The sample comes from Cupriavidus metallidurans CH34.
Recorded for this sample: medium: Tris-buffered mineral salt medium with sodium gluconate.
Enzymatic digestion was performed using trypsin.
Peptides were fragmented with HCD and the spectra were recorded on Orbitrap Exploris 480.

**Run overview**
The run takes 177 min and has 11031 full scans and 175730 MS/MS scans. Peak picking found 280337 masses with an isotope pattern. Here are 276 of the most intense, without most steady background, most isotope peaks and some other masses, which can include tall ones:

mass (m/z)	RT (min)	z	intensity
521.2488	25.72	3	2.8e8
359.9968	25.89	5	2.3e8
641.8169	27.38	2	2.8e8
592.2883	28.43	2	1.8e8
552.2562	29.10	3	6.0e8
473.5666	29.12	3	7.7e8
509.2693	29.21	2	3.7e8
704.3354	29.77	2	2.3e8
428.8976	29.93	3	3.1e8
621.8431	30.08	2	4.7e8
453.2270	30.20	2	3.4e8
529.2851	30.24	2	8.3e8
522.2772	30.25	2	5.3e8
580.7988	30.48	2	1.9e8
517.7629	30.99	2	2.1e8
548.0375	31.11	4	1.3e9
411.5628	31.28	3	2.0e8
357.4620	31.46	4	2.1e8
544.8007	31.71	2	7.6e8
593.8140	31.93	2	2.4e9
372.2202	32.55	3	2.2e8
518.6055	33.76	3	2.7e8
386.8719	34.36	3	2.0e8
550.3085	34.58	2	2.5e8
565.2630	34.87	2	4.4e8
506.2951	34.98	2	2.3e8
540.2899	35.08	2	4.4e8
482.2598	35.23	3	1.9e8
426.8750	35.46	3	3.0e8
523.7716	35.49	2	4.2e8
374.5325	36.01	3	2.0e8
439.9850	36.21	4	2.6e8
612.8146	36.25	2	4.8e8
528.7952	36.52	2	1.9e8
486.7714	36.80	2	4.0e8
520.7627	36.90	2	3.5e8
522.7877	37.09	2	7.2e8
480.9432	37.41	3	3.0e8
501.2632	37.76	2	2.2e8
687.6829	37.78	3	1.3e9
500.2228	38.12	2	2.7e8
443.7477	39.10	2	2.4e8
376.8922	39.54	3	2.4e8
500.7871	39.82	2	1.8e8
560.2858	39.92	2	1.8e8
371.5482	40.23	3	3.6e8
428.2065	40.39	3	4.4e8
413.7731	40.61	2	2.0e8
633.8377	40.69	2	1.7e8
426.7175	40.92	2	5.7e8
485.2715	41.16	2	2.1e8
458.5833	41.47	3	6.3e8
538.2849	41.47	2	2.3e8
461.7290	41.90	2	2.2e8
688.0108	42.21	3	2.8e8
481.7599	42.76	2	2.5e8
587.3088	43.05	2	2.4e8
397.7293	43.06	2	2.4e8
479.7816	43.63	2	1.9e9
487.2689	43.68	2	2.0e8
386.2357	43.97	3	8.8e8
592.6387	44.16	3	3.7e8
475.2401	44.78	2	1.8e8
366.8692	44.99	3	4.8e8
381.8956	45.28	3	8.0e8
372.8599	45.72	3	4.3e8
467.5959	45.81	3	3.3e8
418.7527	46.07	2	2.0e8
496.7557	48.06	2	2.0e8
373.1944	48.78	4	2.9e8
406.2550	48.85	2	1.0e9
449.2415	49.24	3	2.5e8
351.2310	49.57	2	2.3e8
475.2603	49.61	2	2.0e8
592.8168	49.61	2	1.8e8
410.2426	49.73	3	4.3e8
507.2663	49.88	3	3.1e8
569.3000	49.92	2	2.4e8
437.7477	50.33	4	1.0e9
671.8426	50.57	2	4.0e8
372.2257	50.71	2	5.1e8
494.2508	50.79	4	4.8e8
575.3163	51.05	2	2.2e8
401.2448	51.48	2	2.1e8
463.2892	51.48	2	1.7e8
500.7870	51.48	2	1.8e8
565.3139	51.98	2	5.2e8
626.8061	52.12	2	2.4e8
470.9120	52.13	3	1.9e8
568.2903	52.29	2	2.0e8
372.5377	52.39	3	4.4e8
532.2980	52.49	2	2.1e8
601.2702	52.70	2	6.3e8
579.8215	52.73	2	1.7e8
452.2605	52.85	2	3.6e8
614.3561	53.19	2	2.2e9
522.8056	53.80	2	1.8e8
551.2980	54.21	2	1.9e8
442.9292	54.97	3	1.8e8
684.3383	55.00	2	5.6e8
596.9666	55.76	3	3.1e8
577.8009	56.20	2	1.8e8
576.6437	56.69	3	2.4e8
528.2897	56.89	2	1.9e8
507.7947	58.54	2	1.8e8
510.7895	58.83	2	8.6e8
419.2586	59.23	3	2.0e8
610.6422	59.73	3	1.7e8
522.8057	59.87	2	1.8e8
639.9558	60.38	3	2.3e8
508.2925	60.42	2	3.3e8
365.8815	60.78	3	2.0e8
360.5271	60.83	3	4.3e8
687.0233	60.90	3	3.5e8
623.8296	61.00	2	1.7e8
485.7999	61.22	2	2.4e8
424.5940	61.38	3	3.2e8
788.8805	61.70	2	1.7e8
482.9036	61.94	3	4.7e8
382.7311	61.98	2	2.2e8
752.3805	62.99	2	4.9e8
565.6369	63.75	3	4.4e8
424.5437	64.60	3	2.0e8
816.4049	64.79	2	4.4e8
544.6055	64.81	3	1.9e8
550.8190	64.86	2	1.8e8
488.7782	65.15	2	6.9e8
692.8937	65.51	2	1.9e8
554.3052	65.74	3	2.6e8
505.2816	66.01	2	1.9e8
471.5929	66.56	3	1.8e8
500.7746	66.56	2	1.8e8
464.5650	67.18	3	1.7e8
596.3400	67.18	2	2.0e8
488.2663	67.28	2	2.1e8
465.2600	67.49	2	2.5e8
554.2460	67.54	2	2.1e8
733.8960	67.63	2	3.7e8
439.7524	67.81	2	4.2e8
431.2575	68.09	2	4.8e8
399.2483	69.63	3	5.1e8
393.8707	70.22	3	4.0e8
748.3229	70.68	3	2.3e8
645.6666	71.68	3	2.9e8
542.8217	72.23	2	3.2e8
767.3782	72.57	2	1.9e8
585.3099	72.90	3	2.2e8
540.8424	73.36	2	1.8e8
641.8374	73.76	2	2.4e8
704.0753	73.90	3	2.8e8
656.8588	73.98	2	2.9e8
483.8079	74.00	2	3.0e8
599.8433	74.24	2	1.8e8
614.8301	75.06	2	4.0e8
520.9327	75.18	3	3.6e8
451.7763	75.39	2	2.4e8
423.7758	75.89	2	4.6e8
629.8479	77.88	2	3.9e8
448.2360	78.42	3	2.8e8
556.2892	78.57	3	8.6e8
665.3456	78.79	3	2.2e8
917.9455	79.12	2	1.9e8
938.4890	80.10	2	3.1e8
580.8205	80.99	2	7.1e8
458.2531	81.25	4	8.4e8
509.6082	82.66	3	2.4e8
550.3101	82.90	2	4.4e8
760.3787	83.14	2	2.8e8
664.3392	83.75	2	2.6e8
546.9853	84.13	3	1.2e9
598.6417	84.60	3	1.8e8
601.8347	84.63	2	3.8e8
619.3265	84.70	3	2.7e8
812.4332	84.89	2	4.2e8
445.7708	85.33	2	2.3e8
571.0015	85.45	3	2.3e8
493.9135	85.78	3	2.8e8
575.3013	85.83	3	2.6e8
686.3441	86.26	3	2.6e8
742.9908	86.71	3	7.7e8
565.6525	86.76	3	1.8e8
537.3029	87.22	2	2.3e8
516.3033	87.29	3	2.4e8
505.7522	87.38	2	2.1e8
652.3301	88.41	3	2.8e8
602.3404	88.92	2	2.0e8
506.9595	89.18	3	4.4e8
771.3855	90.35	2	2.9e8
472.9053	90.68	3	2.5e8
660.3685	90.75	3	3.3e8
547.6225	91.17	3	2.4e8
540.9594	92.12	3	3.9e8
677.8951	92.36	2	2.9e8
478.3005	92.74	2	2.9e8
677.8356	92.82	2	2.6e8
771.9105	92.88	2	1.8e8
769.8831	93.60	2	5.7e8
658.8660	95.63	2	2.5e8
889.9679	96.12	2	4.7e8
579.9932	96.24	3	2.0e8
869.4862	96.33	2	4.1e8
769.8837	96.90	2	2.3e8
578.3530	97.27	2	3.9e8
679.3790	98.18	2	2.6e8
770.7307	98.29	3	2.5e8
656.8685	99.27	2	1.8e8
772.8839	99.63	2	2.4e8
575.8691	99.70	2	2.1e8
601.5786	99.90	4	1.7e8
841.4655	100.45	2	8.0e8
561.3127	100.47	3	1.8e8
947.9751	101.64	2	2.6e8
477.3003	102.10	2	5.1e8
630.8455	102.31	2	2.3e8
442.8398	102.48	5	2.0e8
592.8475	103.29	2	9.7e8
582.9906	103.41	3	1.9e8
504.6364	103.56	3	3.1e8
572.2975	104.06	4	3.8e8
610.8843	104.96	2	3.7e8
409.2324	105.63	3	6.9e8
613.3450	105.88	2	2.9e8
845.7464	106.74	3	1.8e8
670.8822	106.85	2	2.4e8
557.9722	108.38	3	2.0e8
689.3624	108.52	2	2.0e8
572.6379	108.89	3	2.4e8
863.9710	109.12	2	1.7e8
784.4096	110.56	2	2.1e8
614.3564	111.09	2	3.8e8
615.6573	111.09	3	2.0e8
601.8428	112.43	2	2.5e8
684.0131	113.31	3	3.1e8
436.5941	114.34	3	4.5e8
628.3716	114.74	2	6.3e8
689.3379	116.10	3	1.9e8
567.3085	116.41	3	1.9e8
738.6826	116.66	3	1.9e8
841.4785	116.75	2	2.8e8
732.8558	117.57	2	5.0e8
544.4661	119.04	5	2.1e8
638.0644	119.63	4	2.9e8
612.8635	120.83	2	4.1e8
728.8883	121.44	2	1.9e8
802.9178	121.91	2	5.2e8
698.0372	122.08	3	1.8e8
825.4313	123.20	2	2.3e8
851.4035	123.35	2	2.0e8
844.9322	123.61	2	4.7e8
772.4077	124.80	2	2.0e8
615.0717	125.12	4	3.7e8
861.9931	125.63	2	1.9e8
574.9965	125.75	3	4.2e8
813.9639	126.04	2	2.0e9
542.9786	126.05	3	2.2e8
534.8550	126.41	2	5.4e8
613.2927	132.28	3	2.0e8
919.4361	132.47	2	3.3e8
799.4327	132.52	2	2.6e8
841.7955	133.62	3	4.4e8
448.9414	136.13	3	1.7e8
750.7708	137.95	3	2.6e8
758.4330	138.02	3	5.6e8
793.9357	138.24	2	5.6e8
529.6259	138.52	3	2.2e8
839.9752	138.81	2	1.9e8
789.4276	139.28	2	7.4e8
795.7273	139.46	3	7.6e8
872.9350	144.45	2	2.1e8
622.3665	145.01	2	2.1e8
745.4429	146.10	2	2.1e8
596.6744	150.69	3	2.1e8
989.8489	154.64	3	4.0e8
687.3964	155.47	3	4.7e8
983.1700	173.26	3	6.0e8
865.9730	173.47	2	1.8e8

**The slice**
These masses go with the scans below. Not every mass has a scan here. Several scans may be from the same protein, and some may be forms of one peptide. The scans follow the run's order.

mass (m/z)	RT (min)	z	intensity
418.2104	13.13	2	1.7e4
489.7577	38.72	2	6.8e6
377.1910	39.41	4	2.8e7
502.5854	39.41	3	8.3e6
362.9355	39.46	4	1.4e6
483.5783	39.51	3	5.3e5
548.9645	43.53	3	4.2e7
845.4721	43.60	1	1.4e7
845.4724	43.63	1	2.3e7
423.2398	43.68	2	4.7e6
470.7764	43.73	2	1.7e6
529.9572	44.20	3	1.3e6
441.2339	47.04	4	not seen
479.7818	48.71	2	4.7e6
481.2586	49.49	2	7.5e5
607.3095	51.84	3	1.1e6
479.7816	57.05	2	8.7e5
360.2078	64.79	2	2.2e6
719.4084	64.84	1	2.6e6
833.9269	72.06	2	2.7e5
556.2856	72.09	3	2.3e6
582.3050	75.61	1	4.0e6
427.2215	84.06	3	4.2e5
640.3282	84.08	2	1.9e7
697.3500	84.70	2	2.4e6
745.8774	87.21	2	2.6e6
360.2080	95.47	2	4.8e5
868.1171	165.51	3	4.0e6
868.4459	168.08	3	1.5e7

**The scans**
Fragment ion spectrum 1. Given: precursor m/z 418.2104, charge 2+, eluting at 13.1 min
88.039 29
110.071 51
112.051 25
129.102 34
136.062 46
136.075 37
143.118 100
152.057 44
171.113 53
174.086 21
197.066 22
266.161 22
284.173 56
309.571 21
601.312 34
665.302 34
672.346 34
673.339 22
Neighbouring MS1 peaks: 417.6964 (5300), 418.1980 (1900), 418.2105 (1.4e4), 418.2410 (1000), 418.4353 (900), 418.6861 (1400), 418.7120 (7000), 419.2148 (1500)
Peaks accounted for:
y2 +HK	284.173
y5 +AYM[+15.9949]	665.302
b2 +VA	171.113
y1-H2O	129.102
y2-H2O	266.161
y5-CH4SO	601.312
y6-CH4SO	672.346
a2	143.118
imm(H)	110.071
imm(Y)	136.075
Candidates: {"VAAYM[+15.9949]HK": "90%"}
From: Leucine/isoleucine/valine transporter subunit, periplasmic-binding component of ABC superfamily (livK1, Q1LKG9)

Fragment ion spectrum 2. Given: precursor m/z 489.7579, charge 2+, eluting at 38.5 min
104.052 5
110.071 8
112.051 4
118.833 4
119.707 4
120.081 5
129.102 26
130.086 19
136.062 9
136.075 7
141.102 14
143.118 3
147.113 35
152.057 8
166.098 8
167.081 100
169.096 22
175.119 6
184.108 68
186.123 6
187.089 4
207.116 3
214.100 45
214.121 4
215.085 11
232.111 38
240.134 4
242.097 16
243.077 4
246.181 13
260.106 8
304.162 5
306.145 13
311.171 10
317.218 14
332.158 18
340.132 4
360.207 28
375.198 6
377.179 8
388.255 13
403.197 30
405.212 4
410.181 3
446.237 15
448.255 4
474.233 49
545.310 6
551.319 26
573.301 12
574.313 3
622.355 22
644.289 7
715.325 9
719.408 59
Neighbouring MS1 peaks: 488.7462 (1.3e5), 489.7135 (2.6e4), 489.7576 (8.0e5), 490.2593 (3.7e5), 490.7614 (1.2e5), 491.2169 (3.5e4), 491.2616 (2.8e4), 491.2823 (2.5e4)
Peaks accounted for:
y1 +K	147.113
y2 +V	246.181
y3 +A	317.218
y4 +A	388.255
y5 +Y	551.319
y6 +A	622.355
y7 +P	719.408
y7(2+)	360.207
b2 +QM	260.106
y1-H2O	129.102
y1-NH3	130.086
b2-H2O	242.097
b2-NH3	243.077
b3-NH3	340.132
b4-H2O	410.181
b6-H2O	644.289
b7-H2O	715.325
a2	232.111
int. AYA	306.145
int. PAY	332.158
int. AYAA	377.179
int. PAYA	403.197
int. YAAV	405.212
int. PAYAA	474.233
int. PAYAAV	573.301
imm(M)	104.052
imm(Y)	136.075
Candidates: {"QMPAYAAVK": "99%"}
From: Leucine/isoleucine/valine transporter subunit, periplasmic-binding component of ABC superfamily (livK1, Q1LKG9)

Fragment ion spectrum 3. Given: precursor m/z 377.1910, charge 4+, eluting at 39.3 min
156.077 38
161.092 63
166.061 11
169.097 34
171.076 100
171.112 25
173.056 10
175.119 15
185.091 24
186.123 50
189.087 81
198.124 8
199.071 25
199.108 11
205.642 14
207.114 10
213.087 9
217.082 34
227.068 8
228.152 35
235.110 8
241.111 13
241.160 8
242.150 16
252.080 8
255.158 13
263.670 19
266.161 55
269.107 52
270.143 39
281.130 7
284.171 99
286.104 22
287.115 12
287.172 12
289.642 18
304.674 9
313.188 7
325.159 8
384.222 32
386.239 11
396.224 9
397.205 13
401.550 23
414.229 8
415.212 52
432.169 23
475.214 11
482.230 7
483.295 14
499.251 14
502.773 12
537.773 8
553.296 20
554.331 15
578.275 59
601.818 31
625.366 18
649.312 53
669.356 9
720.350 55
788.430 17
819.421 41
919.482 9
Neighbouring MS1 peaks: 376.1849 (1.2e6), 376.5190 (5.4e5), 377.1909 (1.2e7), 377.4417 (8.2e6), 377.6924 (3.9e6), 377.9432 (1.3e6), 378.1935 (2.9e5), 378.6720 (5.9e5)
Peaks accounted for:
y2 +HK	284.171
y3 +M	415.212
y4 +Y	578.275
y4(2+)	289.642
y5 +A	649.312
y5(2+)	325.159
y6 +A	720.350
y7 +V	819.421
y8(2+) +K[+57.0215]	502.773
y9(2+) +T	553.296
y10(2+) +P	601.818
y10(3+)	401.550
b2 +ST	189.087
y2-H2O	266.161
y3-H2O	397.205
y4-NH3(2+)	281.130
b2-H2O	171.076
b3-H2O	286.104
a2	161.092
int. VA	171.112
int. DP-CO	185.091
int. TD-H2O	199.071
int. PT	199.108
int. AY-CO	207.114
int. DP	213.087
int. TD	217.082
int. AY	235.110
int. MH-CO	241.111
int. VAA	242.150
int. MH	269.107
int. TK[+57.0215]	287.172
int. PTK[+57.0215]	384.222
int. TK[+57.0215]V	386.239
int. YMH	432.169
int. PTK[+57.0215]V	483.295
int. DPTK[+57.0215]	499.251
int. PTK[+57.0215]VA	554.331
int. PTK[+57.0215]VAA	625.366
Candidates: {"STDPTK[+57.0215]VAAYMHK": "90%"}
From: Leucine/isoleucine/valine transporter subunit, periplasmic-binding component of ABC superfamily (livK1, Q1LKG9)

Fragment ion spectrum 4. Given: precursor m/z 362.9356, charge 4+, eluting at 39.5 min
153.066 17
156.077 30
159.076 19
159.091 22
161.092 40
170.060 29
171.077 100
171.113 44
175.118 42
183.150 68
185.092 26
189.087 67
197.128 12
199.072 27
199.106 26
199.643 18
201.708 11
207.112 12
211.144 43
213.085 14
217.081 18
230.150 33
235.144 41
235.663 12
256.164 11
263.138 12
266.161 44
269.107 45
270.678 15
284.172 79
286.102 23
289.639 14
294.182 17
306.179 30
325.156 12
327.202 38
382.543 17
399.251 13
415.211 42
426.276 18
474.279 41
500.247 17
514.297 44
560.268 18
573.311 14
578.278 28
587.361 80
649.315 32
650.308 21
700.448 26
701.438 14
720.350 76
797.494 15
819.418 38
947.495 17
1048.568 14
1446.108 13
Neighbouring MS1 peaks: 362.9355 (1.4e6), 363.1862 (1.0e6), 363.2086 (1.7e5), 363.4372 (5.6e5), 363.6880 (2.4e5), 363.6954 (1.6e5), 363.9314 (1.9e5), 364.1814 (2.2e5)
Against scan 3, this peptide measures about 57.02 Da lighter. Shared peaks include scan 3's y2, y3, y4, y4(2+), y5, y5(2+), y6 and y7. Shifted by that mass, divided by the ion's charge: that scan's y10(2+) to 573.311, y10(3+) to 382.543.
Peaks accounted for:
y2 +HK	284.172
y3 +M	415.211
y4 +Y	578.278
y4(2+)	289.639
y5 +A	649.315
y5(2+)	325.156
y6 +A	720.350
y7 +V	819.418
y9 +TK	1048.568
y10(2+) +P	573.311
y10(3+)	382.543
b2 +ST	189.087
y2-H2O	266.161
y4-H2O	560.268
b2-H2O	171.077
b3-H2O	286.102
a2	161.092
int. PTK	327.202
Candidates: {"STDPTKVAAYMHK": "99%"}
From: Leucine/isoleucine/valine transporter subunit, periplasmic-binding component of ABC superfamily (livK1, Q1LKG9)

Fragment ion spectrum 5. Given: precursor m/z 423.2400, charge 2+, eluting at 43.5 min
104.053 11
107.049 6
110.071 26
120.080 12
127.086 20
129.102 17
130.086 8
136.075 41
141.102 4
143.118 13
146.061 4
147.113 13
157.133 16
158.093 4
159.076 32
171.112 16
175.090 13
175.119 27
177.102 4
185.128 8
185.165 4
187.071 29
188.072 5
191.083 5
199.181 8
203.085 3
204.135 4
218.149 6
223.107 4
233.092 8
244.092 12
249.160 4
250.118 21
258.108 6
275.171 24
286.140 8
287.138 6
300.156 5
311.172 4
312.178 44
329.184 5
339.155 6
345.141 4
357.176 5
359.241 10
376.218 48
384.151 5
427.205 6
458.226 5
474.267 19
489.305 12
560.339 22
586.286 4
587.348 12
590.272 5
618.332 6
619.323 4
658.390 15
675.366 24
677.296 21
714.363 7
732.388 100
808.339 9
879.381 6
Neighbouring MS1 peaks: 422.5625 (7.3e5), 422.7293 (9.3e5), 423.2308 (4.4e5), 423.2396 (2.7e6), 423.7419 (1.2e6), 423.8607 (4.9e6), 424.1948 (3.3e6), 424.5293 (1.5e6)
Peaks accounted for:
y1 +K	147.113
y2 +A	218.149
y3 +G	275.171
y4 +T	376.218
y5 +I	489.305
y6 +A	560.339
y7 +D	675.366
y8 +G	732.388
b2 +IG	171.112
b3 +D	286.140
b4 +A	357.176
y1-H2O	129.102
y1-NH3	130.086
y7-H2O(2+)	329.184
a2	143.118
int. GDA	244.092
int. DAI	300.156
Candidates: {"IGDAITGAK": "99%"}
From: Leucine/isoleucine/valine transporter subunit, periplasmic-binding component of ABC superfamily (livK1, Q1LKG9)

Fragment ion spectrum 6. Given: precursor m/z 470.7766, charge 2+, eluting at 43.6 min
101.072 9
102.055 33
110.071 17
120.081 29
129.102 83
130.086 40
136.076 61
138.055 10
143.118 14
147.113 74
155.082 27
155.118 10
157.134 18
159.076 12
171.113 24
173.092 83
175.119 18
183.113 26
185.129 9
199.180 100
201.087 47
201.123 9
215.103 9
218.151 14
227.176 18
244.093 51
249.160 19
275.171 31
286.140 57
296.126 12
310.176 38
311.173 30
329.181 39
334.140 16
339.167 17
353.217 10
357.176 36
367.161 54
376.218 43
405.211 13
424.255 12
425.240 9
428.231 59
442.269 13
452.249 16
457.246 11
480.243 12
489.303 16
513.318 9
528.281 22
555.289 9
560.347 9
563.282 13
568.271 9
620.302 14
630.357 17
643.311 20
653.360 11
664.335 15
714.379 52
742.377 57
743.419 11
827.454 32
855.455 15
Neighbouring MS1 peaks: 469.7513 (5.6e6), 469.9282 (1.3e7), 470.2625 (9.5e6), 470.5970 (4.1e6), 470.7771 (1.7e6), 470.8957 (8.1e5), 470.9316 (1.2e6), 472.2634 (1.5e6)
Compared with scan 5, this peptide measures about 95.07 Da heavier. The peaks in common include scan 5's y1, y2, y3, y4, y5 and y6. Shifted by that mass: scan 5's b4 to 452.249 (b5 here), y8 to 827.454 (y9 here).
Peaks accounted for:
y1 +K	147.113
y2 +A	218.151
y3 +G	275.171
y4 +T	376.218
y5 +I	489.303
y6 +A	560.347
y7(2+) +D[-18.0106]	329.181
y8 +G	714.379
y9 +I	827.454
b2 +II	227.176
b5 +GD[-18.0106]A	452.249
y1-H2O	129.102
y1-NH3	130.086
y2-NH3	201.123
a2	199.180
a5	424.255
int. IGD[-18.0106]A	339.167
Candidates: {"IIGD[-18.0106]AITGAK": "85%"}
From: Leucine/isoleucine/valine transporter subunit, periplasmic-binding component of ABC superfamily (livK1, Q1LKG9)

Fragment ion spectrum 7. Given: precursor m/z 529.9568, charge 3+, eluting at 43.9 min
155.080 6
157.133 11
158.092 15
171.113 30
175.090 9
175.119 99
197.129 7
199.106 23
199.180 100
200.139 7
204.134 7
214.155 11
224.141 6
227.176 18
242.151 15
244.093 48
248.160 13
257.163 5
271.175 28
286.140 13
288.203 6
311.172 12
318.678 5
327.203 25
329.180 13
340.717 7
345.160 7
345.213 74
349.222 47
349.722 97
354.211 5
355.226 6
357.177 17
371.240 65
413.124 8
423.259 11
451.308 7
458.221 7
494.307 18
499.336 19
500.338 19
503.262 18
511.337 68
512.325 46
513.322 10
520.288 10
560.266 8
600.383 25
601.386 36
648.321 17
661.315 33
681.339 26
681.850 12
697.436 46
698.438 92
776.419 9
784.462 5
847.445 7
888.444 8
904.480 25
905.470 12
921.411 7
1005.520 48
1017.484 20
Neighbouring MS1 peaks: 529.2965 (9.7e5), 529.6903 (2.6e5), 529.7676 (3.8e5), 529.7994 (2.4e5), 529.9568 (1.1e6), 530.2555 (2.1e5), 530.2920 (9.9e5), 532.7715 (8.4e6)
Peaks accounted for:
y2 +TK	248.160
y3 +P	345.213
y6 +STD	648.321
y7 +K	776.419
y8 +A	847.445
y9 +G	904.480
y10 +T	1005.520
y10(2+)	503.262
y14(2+)	681.339
b2 +II	227.176
y3-H2O	327.203
a2	199.180
int. GDA	244.093
int. GAK	257.163
int. IGD	286.140
int. IGDA	357.177
Candidates: {"IIGDAITGAKSTDPTK": "99%"}
From: Leucine/isoleucine/valine transporter subunit, periplasmic-binding component of ABC superfamily (livK1, Q1LKG9)

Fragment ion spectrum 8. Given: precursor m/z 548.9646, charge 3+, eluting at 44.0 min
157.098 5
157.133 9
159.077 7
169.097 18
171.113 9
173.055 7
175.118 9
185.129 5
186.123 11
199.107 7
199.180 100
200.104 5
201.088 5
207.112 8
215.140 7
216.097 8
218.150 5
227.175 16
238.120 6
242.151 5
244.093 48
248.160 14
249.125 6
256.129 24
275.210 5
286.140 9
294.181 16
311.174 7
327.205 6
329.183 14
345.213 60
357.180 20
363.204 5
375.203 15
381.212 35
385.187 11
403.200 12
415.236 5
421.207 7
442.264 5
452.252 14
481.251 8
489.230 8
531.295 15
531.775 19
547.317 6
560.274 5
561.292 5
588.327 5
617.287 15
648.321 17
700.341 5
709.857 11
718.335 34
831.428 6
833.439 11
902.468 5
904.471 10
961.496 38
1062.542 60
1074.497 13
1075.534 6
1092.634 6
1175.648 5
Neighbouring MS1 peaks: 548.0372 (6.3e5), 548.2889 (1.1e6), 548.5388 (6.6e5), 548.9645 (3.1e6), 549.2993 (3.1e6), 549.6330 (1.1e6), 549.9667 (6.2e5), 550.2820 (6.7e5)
Compared with scan 7, the neutral mass is about 57.02 Da heavier. Recurring here: scan 7's b2, y2, y3 and y6. Moved by the same mass, divided by the ion's charge: scan 7's y7 to 833.439, y8 to 904.471, y9 to 961.496, y10 to 1062.542, y10(2+) to 531.775.
Peaks accounted for:
y2 +TK	248.160
y3 +P	345.213
y5 +TD	561.292
y6 +S	648.321
y7 +K[+57.0215]	833.439
y8 +A	904.471
y9 +G	961.496
y9(2+)	481.251
y10 +T	1062.542
y10(2+)	531.775
y14(2+)	709.857
b2 +II	227.175
y3-H2O	327.205
b4-H2O	381.212
b5-H2O	452.252
a2	199.180
int. AI-CO	157.133
int. TG	159.077
int. IG	171.113
int. GD	173.055
int. AI	185.129
int. PT	199.107
int. IT	215.140
int. GDA	244.093
int. IGD	286.140
int. IGDA	357.180
int. K[+57.0215]STD	489.230
Candidates: {"IIGDAITGAK[+57.0215]STDPTK": "90%"}
From: Leucine/isoleucine/valine transporter subunit, periplasmic-binding component of ABC superfamily (livK1, Q1LKG9)

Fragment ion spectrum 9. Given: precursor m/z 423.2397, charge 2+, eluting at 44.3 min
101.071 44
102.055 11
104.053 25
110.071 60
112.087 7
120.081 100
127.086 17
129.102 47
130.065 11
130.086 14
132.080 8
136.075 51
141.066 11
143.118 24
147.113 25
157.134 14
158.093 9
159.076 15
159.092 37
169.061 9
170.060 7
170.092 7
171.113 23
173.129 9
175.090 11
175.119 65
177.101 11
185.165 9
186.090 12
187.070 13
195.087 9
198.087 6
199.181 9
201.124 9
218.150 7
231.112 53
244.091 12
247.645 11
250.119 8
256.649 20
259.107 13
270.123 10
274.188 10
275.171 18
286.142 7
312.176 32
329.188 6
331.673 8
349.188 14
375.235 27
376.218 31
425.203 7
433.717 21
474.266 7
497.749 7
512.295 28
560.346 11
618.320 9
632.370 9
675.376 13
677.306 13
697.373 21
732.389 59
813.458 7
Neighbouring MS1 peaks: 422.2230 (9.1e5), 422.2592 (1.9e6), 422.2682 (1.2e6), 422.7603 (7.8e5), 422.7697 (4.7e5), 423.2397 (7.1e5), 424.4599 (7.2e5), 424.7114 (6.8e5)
The same precursor as scan 5. The peaks in common include scan 5's b3, y1, y2, y3, y4, y6, y7 and y8.
Peaks accounted for:
y1 +K	147.113
y2 +A	218.150
y3 +G	275.171
y4 +T	376.218
y6 +AI	560.346
y7 +D	675.376
y8 +G	732.389
b2 +IG	171.113
b3 +D	286.142
y1-H2O	129.102
y1-NH3	130.086
y2-NH3	201.124
y7-H2O(2+)	329.188
a2	143.118
Candidates: {"IGDAITGAK": "99%"}
From: Leucine/isoleucine/valine transporter subunit, periplasmic-binding component of ABC superfamily (livK1, Q1LKG9)

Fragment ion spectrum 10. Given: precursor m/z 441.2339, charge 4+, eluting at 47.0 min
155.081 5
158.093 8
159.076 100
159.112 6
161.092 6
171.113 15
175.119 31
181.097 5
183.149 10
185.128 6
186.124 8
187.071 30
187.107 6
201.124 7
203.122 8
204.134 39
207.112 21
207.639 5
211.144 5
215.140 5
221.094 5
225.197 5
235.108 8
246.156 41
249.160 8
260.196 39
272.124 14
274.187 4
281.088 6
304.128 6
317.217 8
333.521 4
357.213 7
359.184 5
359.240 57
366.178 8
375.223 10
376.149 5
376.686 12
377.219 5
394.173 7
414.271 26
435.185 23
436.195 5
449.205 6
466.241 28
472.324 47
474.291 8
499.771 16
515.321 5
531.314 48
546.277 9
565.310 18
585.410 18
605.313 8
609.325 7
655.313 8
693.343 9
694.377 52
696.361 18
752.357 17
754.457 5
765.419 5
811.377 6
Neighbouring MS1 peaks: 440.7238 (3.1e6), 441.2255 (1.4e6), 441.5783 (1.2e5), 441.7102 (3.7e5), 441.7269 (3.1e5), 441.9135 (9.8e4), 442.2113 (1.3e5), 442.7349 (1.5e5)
Peaks accounted for:
y2 +GK	204.134
y3 +I	317.217
y3(2+)	159.112
y4 +P	414.271
y4(2+)	207.639
y5 +T	515.321
b2 +VA	171.113
y2-H2O	186.124
y2-NH3	187.107
y5-H2O(2+)	249.160
Candidates: {"VAAYMHKNAFNTPIGK": "70%"}
From: Leucine/isoleucine/valine transporter subunit, periplasmic-binding component of ABC superfamily (livK1, Q1LKG9), if the peptide is right

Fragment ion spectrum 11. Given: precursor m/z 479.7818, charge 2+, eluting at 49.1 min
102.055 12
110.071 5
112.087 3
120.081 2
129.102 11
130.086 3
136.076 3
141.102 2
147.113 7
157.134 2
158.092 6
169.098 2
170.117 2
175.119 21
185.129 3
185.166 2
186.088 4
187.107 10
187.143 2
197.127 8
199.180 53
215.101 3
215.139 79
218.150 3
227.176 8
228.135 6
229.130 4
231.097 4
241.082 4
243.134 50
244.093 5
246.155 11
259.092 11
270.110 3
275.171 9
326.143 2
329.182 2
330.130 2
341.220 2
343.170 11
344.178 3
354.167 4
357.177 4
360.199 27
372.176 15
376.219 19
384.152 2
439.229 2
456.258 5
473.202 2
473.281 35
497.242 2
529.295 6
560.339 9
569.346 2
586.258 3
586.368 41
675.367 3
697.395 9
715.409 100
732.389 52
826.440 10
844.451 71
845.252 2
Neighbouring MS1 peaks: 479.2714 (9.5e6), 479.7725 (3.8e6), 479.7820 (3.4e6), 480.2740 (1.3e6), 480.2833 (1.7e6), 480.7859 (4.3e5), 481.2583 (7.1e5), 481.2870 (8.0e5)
Against scan 6, the neutral mass is about 18.01 Da heavier. Shared peaks include scan 6's b2, y1, y2, y3, y4 and y6. Moved by the same mass: scan 6's y8 to 732.389.
Peaks accounted for:
y1 +K	147.113
y2 +A	218.150
y3 +G	275.171
y4 +T	376.219
y6 +AI	560.339
y7 +D	675.367
y8 +G	732.389
b2 +II	227.176
y1-H2O	129.102
y1-NH3	130.086
y7-H2O(2+)	329.182
a2	199.180
int. GDA	244.093
int. IGDA	357.177
Candidates: {"IIGDAITGAK": "99%"}
From: Leucine/isoleucine/valine transporter subunit, periplasmic-binding component of ABC superfamily (livK1, Q1LKG9)
Probably co-isolated: IEELLNAR, 2+, precursor 479.27. Ions: y1 175.119, b2 243.134, y2 246.155, y3 360.199, b3 372.176, y4 473.281, y5 586.368, y6 715.409, y7 844.451

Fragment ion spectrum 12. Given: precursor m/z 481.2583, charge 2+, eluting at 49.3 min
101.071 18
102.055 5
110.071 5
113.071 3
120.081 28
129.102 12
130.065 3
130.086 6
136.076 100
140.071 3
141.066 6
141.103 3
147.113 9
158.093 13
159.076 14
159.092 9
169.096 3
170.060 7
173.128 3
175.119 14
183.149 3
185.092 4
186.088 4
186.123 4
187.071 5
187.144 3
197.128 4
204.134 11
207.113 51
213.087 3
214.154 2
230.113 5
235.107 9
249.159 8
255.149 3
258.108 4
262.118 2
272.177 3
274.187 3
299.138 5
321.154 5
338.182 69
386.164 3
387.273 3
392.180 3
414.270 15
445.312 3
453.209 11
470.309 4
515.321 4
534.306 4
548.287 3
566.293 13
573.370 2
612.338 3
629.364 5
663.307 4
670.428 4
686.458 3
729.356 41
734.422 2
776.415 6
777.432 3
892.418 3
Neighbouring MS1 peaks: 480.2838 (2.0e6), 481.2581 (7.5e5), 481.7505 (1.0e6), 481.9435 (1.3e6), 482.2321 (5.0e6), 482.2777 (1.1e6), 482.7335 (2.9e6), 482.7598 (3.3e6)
Peaks accounted for:
y1 +K	147.113
y2 +G	204.134
y4 +PI	414.270
y5 +T	515.321
y6 +N	629.364
y7 +F	776.415
b2 +NA	186.088
y1-H2O	129.102
y1-NH3	130.086
y2-H2O	186.123
y5-H2O(2+)	249.159
y6-NH3	612.338
a2	158.093
imm(F)	120.081
Candidates: {"NAFNTPIGK": "99%"}
From: Leucine/isoleucine/valine transporter subunit, periplasmic-binding component of ABC superfamily (livK1, Q1LKG9)

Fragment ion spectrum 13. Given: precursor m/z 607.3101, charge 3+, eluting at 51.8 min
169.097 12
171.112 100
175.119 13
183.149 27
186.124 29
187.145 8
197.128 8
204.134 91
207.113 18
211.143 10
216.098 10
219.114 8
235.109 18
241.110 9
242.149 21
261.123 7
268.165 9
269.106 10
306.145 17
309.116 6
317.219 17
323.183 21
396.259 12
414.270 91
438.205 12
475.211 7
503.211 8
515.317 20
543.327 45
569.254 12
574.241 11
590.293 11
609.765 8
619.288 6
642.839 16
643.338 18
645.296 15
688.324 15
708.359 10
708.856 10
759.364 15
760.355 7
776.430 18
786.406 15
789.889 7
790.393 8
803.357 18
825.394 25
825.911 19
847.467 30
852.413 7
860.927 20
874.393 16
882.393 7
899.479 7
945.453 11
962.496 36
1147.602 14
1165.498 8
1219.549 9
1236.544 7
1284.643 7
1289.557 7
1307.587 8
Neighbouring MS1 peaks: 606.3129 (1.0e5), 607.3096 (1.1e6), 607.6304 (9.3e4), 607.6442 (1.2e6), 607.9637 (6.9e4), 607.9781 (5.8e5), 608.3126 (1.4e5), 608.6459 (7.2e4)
Relative to scan 12, the neutral mass is about 858.41 Da heavier. Recurring here: that scan's y2, y4, y5 and y7.
Peaks accounted for:
y2 +GK	204.134
y3 +I	317.219
y4 +P	414.270
y5 +T	515.317
y7 +FN	776.430
y8 +A	847.467
y10 +K[+58.0055]N	1147.602
y11(2+) +H	642.839
y12(2+) +M	708.359
y13(2+) +Y	789.889
y15(2+) +AA	860.927
b2 +VA	171.112
b3 +A	242.149
y2-H2O	186.124
y4-H2O	396.259
y15-NH3(2+)	852.413
int. PI-CO	183.149
int. AY-CO	207.113
int. PI	211.143
int. NT	216.098
int. AF	219.114
int. AY	235.109
int. MH-CO	241.110
int. PIG	268.165
int. MH	269.106
int. AAY	306.145
y11(2+) iso1	643.338
y12(2+) iso1	708.856
y13(2+) iso1	790.393
Candidates: {"VAAYMHK[+58.0055]NAFNTPIGK": "75%"}
From: Leucine/isoleucine/valine transporter subunit, periplasmic-binding component of ABC superfamily (livK1, Q1LKG9), if the peptide is right

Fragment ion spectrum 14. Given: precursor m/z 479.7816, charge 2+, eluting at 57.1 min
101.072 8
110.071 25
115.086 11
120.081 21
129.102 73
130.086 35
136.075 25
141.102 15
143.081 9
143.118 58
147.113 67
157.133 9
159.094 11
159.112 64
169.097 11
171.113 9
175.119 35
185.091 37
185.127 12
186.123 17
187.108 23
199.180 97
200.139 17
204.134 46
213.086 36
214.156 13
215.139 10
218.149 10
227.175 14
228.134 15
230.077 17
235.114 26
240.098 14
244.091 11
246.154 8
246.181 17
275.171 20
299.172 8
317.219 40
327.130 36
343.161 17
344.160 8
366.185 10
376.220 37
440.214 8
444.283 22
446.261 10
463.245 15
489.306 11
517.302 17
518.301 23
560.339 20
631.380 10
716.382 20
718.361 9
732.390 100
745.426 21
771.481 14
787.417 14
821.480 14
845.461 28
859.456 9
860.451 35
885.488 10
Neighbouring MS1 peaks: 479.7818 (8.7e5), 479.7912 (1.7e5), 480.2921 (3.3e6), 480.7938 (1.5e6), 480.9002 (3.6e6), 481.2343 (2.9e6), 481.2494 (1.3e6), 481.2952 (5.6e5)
The same precursor as scan 11, but 8 min later. Recurring here: scan 11's b2, y1, y2, y3, y4, y6 and y8.
Peaks accounted for:
y1 +K	147.113
y2 +A	218.149
y3 +G	275.171
y4 +T	376.220
y5 +I	489.306
y6 +A	560.339
y8 +GD	732.390
y9 +I	845.461
b2 +II	227.175
y1-H2O	129.102
y1-NH3	130.086
y2-H2O	200.139
a2	199.180
int. GDA	244.091
Candidates: {"IIGDAITGAK": "99%"}
From: Leucine/isoleucine/valine transporter subunit, periplasmic-binding component of ABC superfamily (livK1, Q1LKG9)

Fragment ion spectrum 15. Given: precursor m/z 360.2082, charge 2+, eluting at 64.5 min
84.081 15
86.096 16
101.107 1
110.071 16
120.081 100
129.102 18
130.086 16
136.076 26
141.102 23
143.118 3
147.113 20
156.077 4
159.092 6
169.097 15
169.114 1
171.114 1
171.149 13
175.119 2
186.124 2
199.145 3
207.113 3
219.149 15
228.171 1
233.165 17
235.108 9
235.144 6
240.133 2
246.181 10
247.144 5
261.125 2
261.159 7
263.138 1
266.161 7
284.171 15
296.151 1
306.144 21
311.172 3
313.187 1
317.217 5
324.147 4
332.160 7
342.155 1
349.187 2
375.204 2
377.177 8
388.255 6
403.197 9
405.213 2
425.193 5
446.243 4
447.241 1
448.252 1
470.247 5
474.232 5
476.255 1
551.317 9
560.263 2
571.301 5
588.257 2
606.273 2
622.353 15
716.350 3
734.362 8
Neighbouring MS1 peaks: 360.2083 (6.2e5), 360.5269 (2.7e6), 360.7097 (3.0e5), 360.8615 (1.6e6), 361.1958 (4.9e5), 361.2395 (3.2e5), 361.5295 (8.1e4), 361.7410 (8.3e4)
Compared with scan 2, this peptide measures about 259.10 Da lighter. Shared peaks include that scan's y1, y2, y3, y4, y5 and y6.
Peaks accounted for:
y1 +K	147.113
y2 +V	246.181
y3 +A	317.217
y4 +A	388.255
y5 +Y	551.317
y6 +A	622.353
b2 +PA	169.097
b3 +Y	332.160
b4 +A	403.197
b5 +A	474.232
y1-H2O	129.102
y1-NH3	130.086
y2-H2O	228.171
a2	141.102
a4	375.204
int. AYA	306.144
int. YAAV	405.213
imm(K-NH3)	84.081
imm(K)	101.107
imm(Y)	136.076
Candidates: {"PAYAAVK": "99%"}
From: Leucine/isoleucine/valine transporter subunit, periplasmic-binding component of ABC superfamily (livK1, Q1LKG9)

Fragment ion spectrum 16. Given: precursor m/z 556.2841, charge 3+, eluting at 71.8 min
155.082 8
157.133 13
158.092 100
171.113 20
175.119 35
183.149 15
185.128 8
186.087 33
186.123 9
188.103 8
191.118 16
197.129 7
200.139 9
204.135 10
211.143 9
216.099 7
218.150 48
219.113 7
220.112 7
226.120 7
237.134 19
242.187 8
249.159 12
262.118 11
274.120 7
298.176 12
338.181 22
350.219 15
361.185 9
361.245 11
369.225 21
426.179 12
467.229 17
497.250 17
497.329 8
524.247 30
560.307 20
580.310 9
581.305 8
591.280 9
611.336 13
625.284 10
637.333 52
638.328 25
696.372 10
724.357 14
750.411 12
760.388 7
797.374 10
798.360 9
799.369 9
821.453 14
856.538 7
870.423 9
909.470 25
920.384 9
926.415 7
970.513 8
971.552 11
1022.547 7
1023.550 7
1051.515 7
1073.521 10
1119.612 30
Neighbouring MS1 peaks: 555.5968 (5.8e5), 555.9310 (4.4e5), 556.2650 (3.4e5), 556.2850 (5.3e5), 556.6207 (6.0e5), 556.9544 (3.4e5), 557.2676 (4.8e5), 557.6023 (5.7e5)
Against scan 12, this peptide measures about 705.33 Da heavier. Shared peaks include that scan's b2. Moved by the same mass: that scan's y2 to 909.470 (y8 here), y4 to 1119.612 (y10 here).
Peaks accounted for:
y2 +AK	218.150
y5 +EYD	625.284
y6 +V	724.357
y8 +GK	909.470
y9 +I	1022.547
y10 +P	1119.612
y10(2+)	560.307
b2 +NA	186.087
y2-H2O	200.139
a2	158.092
y9 iso1	1023.550
Candidates: {"NAFNTPIGKVEYDAK": "90%"}
From: Leucine/isoleucine/valine transporter subunit, periplasmic-binding component of ABC superfamily (livK1, Q1LKG9)
Probably co-isolated: VHIM[+15.9949]LEEC[+57.0215]GLEYR, 3+, precursor 555.60. Ions: y1 175.119, b2 237.134, y2 338.181, b3 350.219, y3 467.229, y4 580.310, y5 637.333

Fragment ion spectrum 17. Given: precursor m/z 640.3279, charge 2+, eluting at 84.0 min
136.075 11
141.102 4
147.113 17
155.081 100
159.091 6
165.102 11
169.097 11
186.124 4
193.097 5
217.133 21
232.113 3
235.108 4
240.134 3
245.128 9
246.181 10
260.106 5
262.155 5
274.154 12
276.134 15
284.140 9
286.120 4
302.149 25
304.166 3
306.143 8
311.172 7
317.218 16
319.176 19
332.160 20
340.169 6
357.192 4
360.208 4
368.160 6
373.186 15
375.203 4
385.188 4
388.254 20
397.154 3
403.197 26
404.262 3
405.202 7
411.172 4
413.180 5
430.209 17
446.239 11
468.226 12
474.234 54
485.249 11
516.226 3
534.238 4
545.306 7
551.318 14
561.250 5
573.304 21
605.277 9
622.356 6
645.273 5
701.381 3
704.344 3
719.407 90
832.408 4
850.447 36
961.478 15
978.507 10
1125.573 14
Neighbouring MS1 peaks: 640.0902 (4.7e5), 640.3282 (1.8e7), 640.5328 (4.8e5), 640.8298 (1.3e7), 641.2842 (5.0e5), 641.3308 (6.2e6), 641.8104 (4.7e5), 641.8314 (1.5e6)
Against scan 2, the neutral mass is about 301.14 Da heavier. The peaks in common include that scan's y1, y2, y3, y4, y5, y6, y7 and y7(2+). Moved by the same mass: scan 2's b2 to 561.250 (b5 here).
Peaks accounted for:
y1 +K	147.113
y2 +V	246.181
y3 +A	317.218
y4 +A	388.254
y5 +Y	551.318
y6 +A	622.356
y7 +P	719.407
y7(2+)	360.208
y8 +M	850.447
y9 +Q	978.507
y10 +F	1125.573
b2 +GP	155.081
b3 +F	302.149
b4 +Q	430.209
b5 +M	561.250
y9-NH3	961.478
b3-H2O	284.140
b4-NH3	413.180
a3	274.154
int. PA-CO	141.102
int. PA	169.097
int. PF-CO	217.133
int. QM-CO	232.113
int. AY	235.108
int. PF	245.128
int. QM	260.106
int. FQ	276.134
int. AYA	306.143
int. PAY	332.160
int. PFQ	373.186
int. PAYA	403.197
int. PAYAA	474.234
int. PAYAAV	573.304
imm(Y)	136.075
Candidates: {"GPFQMPAYAAVK": "99%"}
From: Leucine/isoleucine/valine transporter subunit, periplasmic-binding component of ABC superfamily (livK1, Q1LKG9)

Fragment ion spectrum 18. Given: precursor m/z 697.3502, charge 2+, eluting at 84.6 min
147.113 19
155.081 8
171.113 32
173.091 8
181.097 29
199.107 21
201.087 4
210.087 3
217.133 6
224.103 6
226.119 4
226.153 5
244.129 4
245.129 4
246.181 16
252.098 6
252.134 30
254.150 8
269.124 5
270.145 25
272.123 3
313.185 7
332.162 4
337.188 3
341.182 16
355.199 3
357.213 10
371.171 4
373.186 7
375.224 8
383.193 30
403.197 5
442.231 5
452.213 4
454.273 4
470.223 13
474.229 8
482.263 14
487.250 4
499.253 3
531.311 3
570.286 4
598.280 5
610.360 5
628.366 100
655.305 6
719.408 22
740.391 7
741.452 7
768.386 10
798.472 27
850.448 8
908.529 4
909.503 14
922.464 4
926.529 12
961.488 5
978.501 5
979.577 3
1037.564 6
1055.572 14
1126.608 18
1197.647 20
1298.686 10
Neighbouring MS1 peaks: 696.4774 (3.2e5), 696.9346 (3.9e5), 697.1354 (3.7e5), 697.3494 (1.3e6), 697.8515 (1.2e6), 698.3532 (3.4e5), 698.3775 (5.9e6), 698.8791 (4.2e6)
Against scan 17, the neutral mass is about 114.04 Da heavier. The peaks in common include scan 17's y1, y2, y7, y8 and y9. Shifted by that mass: that scan's b2 to 269.124 (b3 here).
Peaks accounted for:
y1 +K	147.113
y2 +V	246.181
y7	719.408
y8 +M	850.448
y9 +Q	978.501
b3 +NGP	269.124
y9-NH3	961.488
b3-NH3	252.098
Candidates: {"NGPFQMPAYAAVK": "90%"}
From: Leucine/isoleucine/valine transporter subunit, periplasmic-binding component of ABC superfamily (livK1, Q1LKG9)

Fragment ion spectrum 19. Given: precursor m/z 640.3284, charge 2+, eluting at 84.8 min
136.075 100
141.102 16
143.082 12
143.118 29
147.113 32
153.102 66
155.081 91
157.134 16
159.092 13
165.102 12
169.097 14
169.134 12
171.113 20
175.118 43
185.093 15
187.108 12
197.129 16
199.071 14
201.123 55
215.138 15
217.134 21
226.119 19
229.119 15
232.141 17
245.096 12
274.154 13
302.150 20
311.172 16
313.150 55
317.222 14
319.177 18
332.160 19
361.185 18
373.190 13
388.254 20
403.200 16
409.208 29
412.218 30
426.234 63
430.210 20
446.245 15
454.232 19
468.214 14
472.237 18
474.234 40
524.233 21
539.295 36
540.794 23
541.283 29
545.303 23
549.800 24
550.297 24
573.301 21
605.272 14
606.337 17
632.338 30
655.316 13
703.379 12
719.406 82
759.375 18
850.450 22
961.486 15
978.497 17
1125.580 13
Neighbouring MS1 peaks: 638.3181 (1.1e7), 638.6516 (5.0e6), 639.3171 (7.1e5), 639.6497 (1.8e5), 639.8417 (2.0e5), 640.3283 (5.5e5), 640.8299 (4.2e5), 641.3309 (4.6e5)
The same precursor as scan 17. Shared peaks include that scan's b4, y1, y3, y4, y7, y8, y9 and y10.
Peaks accounted for:
y1 +K	147.113
y3 +AV	317.222
y4 +A	388.254
y7 +PAY	719.406
y8 +M	850.450
y9 +Q	978.497
y10 +F	1125.580
b2 +GP	155.081
b3 +F	302.150
b4 +Q	430.210
y9-NH3	961.486
a3	274.154
int. PAY	332.160
int. PFQ	373.190
int. PAYA	403.200
int. PAYAA	474.234
int. PAYAAV	573.301
imm(Y)	136.075
Candidates: {"GPFQMPAYAAVK": "99%"}
From: Leucine/isoleucine/valine transporter subunit, periplasmic-binding component of ABC superfamily (livK1, Q1LKG9)

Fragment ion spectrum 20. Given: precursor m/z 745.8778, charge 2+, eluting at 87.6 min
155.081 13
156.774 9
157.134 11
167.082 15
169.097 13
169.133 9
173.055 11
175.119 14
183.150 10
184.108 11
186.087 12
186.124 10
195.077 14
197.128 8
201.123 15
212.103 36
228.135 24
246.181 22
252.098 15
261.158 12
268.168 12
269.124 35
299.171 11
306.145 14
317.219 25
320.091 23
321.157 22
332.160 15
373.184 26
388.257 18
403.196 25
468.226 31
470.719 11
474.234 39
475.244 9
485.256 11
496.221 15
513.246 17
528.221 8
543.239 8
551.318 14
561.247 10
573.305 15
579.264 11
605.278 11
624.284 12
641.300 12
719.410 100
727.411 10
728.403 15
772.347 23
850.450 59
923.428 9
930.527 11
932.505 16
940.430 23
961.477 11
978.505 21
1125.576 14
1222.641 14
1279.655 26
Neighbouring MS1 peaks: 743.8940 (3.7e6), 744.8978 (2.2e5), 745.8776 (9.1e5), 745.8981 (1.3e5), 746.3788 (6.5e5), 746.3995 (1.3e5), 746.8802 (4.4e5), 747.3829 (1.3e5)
Compared with scan 18, the neutral mass is about 97.06 Da heavier. The peaks in common include scan 18's y2, y7, y8 and y9.
Peaks accounted for:
y2 +VK	246.181
y3 +A	317.219
y4 +A	388.257
y5 +Y	551.318
y7 +PA	719.410
y8 +M	850.450
y9 +Q	978.505
y10 +F	1125.576
y11 +P	1222.641
y12 +G	1279.655
b2 +PN	212.103
b3 +G	269.124
b5 +PF	513.246
b6 +Q	641.300
b7 +M	772.347
b9 +PA	940.430
y9-NH3	961.477
b2-NH3	195.077
b3-NH3	252.098
b5-NH3	496.221
b6-NH3	624.284
a2	184.108
int. GP	155.081
int. PA	169.097
int. AYA	306.145
int. PAY	332.160
int. PFQ	373.184
int. PAYA	403.196
int. PAYAA	474.234
int. PAYAAV	573.305
Candidates: {"PNGPFQMPAYAAVK": "99%"}
From: Leucine/isoleucine/valine transporter subunit, periplasmic-binding component of ABC superfamily (livK1, Q1LKG9)

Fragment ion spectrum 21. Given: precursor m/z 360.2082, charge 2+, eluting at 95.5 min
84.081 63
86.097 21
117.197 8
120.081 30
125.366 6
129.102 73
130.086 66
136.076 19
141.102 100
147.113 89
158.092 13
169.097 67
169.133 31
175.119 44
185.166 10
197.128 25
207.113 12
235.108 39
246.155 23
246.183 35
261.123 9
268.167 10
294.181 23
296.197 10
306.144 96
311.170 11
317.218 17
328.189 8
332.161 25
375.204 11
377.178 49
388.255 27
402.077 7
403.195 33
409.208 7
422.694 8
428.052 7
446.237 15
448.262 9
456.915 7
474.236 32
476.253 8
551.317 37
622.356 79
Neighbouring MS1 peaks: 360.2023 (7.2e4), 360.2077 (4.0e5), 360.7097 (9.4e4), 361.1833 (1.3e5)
Same precursor as scan 15, but 31 min later. The peaks in common include scan 15's b4, b5, y1, y2, y3, y4, y5 and y6.
Peaks accounted for:
y1 +K	147.113
y2 +V	246.183
y3 +A	317.218
y4 +A	388.255
y5 +Y	551.317
y6 +A	622.356
b2 +PA	169.097
b3 +Y	332.161
b4 +A	403.195
b5 +A	474.236
y1-H2O	129.102
y1-NH3	130.086
a2	141.102
a4	375.204
a5	446.237
int. AY-CO	207.113
int. AY	235.108
int. AYA	306.144
int. AYAA	377.178
imm(K-NH3)	84.081
imm(Y)	136.076
Candidates: {"PAYAAVK": "99%"}
From: Leucine/isoleucine/valine transporter subunit, periplasmic-binding component of ABC superfamily (livK1, Q1LKG9)

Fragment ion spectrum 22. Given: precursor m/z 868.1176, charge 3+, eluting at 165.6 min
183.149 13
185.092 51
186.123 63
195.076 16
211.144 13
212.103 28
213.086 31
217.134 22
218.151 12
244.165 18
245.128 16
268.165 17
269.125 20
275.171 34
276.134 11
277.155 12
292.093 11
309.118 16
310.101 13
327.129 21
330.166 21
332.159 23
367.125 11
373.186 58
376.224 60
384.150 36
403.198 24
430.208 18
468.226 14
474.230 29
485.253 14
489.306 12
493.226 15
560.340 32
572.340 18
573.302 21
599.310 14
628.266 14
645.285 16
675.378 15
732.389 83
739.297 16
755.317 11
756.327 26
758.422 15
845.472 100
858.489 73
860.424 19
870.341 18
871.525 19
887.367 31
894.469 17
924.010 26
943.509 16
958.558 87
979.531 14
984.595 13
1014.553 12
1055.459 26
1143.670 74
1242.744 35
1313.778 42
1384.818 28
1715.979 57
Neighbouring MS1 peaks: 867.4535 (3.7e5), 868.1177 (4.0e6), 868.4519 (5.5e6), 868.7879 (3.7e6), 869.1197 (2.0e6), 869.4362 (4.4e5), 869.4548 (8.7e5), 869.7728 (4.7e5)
Compared with scan 11, the neutral mass is about 1643.78 Da heavier. The peaks in common include that scan's y2, y3, y4, y6, y7 and y8.
Peaks accounted for:
y2 +AK	218.151
y3 +G	275.171
y4 +T	376.224
y5 +I	489.306
y6 +A	560.340
y7 +D	675.378
y8 +G	732.389
y9 +I	845.472
y10 +I	958.558
y11 +K[+57.0215]	1143.670
y11(2+)	572.340
y12 +V	1242.744
y13 +A	1313.778
y14 +A	1384.818
y17 +PAY	1715.979
y17(2+)	858.489
y18(2+) +M	924.010
b2 +DP	213.086
b3 +N	327.129
b4 +G	384.150
b6 +PF	628.266
b7 +Q	756.327
b8 +M	887.367
b10 +PA	1055.459
y19-NH3(2+)	979.531
b2-H2O	195.076
b3-H2O	309.118
b3-NH3	310.101
b4-NH3	367.125
b7-NH3	739.297
b8-NH3	870.341
a2	185.092
int. PN	212.103
int. PF-CO	217.134
int. PF	245.128
int. PNG	269.125
int. FQ	276.134
int. PAY	332.159
int. PFQ	373.186
int. PAYA	403.198
int. GPFQ	430.208
int. PAYAAV	573.302
Candidates: {"DPNGPFQMPAYAAVK[+57.0215]IIGDAITGAK": "90%"}
From: Leucine/isoleucine/valine transporter subunit, periplasmic-binding component of ABC superfamily (livK1, Q1LKG9)

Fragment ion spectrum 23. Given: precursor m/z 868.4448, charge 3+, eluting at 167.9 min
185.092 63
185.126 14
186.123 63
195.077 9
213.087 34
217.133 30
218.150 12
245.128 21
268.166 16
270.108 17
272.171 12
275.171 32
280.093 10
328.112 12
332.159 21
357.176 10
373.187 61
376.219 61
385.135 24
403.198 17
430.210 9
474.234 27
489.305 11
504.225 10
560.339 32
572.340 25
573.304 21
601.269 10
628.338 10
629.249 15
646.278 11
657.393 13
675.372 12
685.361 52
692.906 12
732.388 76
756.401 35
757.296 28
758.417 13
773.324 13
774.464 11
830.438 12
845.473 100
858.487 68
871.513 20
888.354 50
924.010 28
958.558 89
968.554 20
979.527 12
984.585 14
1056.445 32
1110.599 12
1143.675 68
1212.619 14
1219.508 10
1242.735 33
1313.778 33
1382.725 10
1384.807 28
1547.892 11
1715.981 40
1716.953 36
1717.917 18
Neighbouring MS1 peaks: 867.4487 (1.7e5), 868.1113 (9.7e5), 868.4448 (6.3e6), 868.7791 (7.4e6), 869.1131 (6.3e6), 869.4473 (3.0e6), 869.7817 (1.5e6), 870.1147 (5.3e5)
Compared with scan 22, this peptide measures about 0.98 Da heavier. Shared peaks include that scan's y3, y4, y5, y6, y7, y8, y9 and y10. Shifted by that mass: scan 22's y17 to 1716.953.
Peaks accounted for:
y2 +AK	218.150
y3 +G	275.171
y4 +T	376.219
y5 +I	489.305
y6 +A	560.339
y7 +D	675.372
y8 +G	732.388
y9 +I	845.473
y10 +I	958.558
y17	1716.953
y21(2+)	1110.599
b2 +DP	213.087
y19-H2O(2+)	979.527
b2-H2O	195.077
a2	185.092
int. PAY	332.159
int. IGDA	357.176
int. PFQ	373.187
int. PAYA	403.198
int. GPFQ	430.210
int. PAYAA	474.234
int. PFQM	504.225
int. PAYAAV	573.304
Candidates: {"DPNGPFQMPAYAAVK[+58.0055]IIGDAITGAK": "65%"}
From: Leucine/isoleucine/valine transporter subunit, periplasmic-binding component of ABC superfamily (livK1, Q1LKG9), if the peptide is right

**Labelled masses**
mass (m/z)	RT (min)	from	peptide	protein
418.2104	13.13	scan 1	VAAYM[+15.9949]HK	livK1
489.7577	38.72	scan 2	QMPAYAAVK	livK1
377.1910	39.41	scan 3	STDPTK[+57.0215]VAAYMHK	livK1
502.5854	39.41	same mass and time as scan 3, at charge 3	STDPTK[+57.0215]VAAYMHK	livK1
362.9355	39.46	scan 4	STDPTKVAAYMHK	livK1
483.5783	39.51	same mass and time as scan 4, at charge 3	STDPTKVAAYMHK	livK1
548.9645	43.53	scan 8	IIGDAITGAK[+57.0215]STDPTK	livK1
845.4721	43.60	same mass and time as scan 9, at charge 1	IGDAITGAK	livK1
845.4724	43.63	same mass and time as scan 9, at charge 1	IGDAITGAK	livK1
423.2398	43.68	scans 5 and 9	IGDAITGAK	livK1
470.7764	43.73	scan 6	IIGD[-18.0106]AITGAK	livK1
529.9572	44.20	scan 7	IIGDAITGAKSTDPTK	livK1
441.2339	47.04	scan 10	VAAYMHKNAFNTPIGK (uncertain)	livK1, if the peptide is right
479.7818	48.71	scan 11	IIGDAITGAK	livK1
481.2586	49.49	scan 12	NAFNTPIGK	livK1
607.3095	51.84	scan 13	VAAYMHK[+58.0055]NAFNTPIGK (uncertain)	livK1, if the peptide is right
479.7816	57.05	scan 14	IIGDAITGAK	livK1
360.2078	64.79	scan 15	PAYAAVK	livK1
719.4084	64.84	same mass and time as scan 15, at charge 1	PAYAAVK	livK1
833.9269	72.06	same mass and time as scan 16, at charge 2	NAFNTPIGKVEYDAK	livK1
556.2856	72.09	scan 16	NAFNTPIGKVEYDAK	livK1
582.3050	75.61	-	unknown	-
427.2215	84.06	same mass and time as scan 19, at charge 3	GPFQMPAYAAVK	livK1
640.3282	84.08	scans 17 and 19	GPFQMPAYAAVK	livK1
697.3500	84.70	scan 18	NGPFQMPAYAAVK	livK1
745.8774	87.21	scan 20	PNGPFQMPAYAAVK	livK1
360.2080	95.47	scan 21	PAYAAVK	livK1
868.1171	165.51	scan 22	DPNGPFQMPAYAAVK[+57.0215]IIGDAITGAK	livK1
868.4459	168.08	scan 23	DPNGPFQMPAYAAVK[+58.0055]IIGDAITGAK (uncertain)	livK1, if the peptide is right

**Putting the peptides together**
- Scans 1, 2, 3, 4, 5, 6, 7, 8, 9, 11, 12, 14, 15, 16, 17, 18, 19, 20, 21 and 22: 13 peptides of Leucine/isoleucine/valine transporter subunit, periplasmic-binding component of ABC superfamily (livK1, Q1LKG9). These scans cover residues 300-352 of its 375 residues. Scans 10, 13 and 23 may belong here too.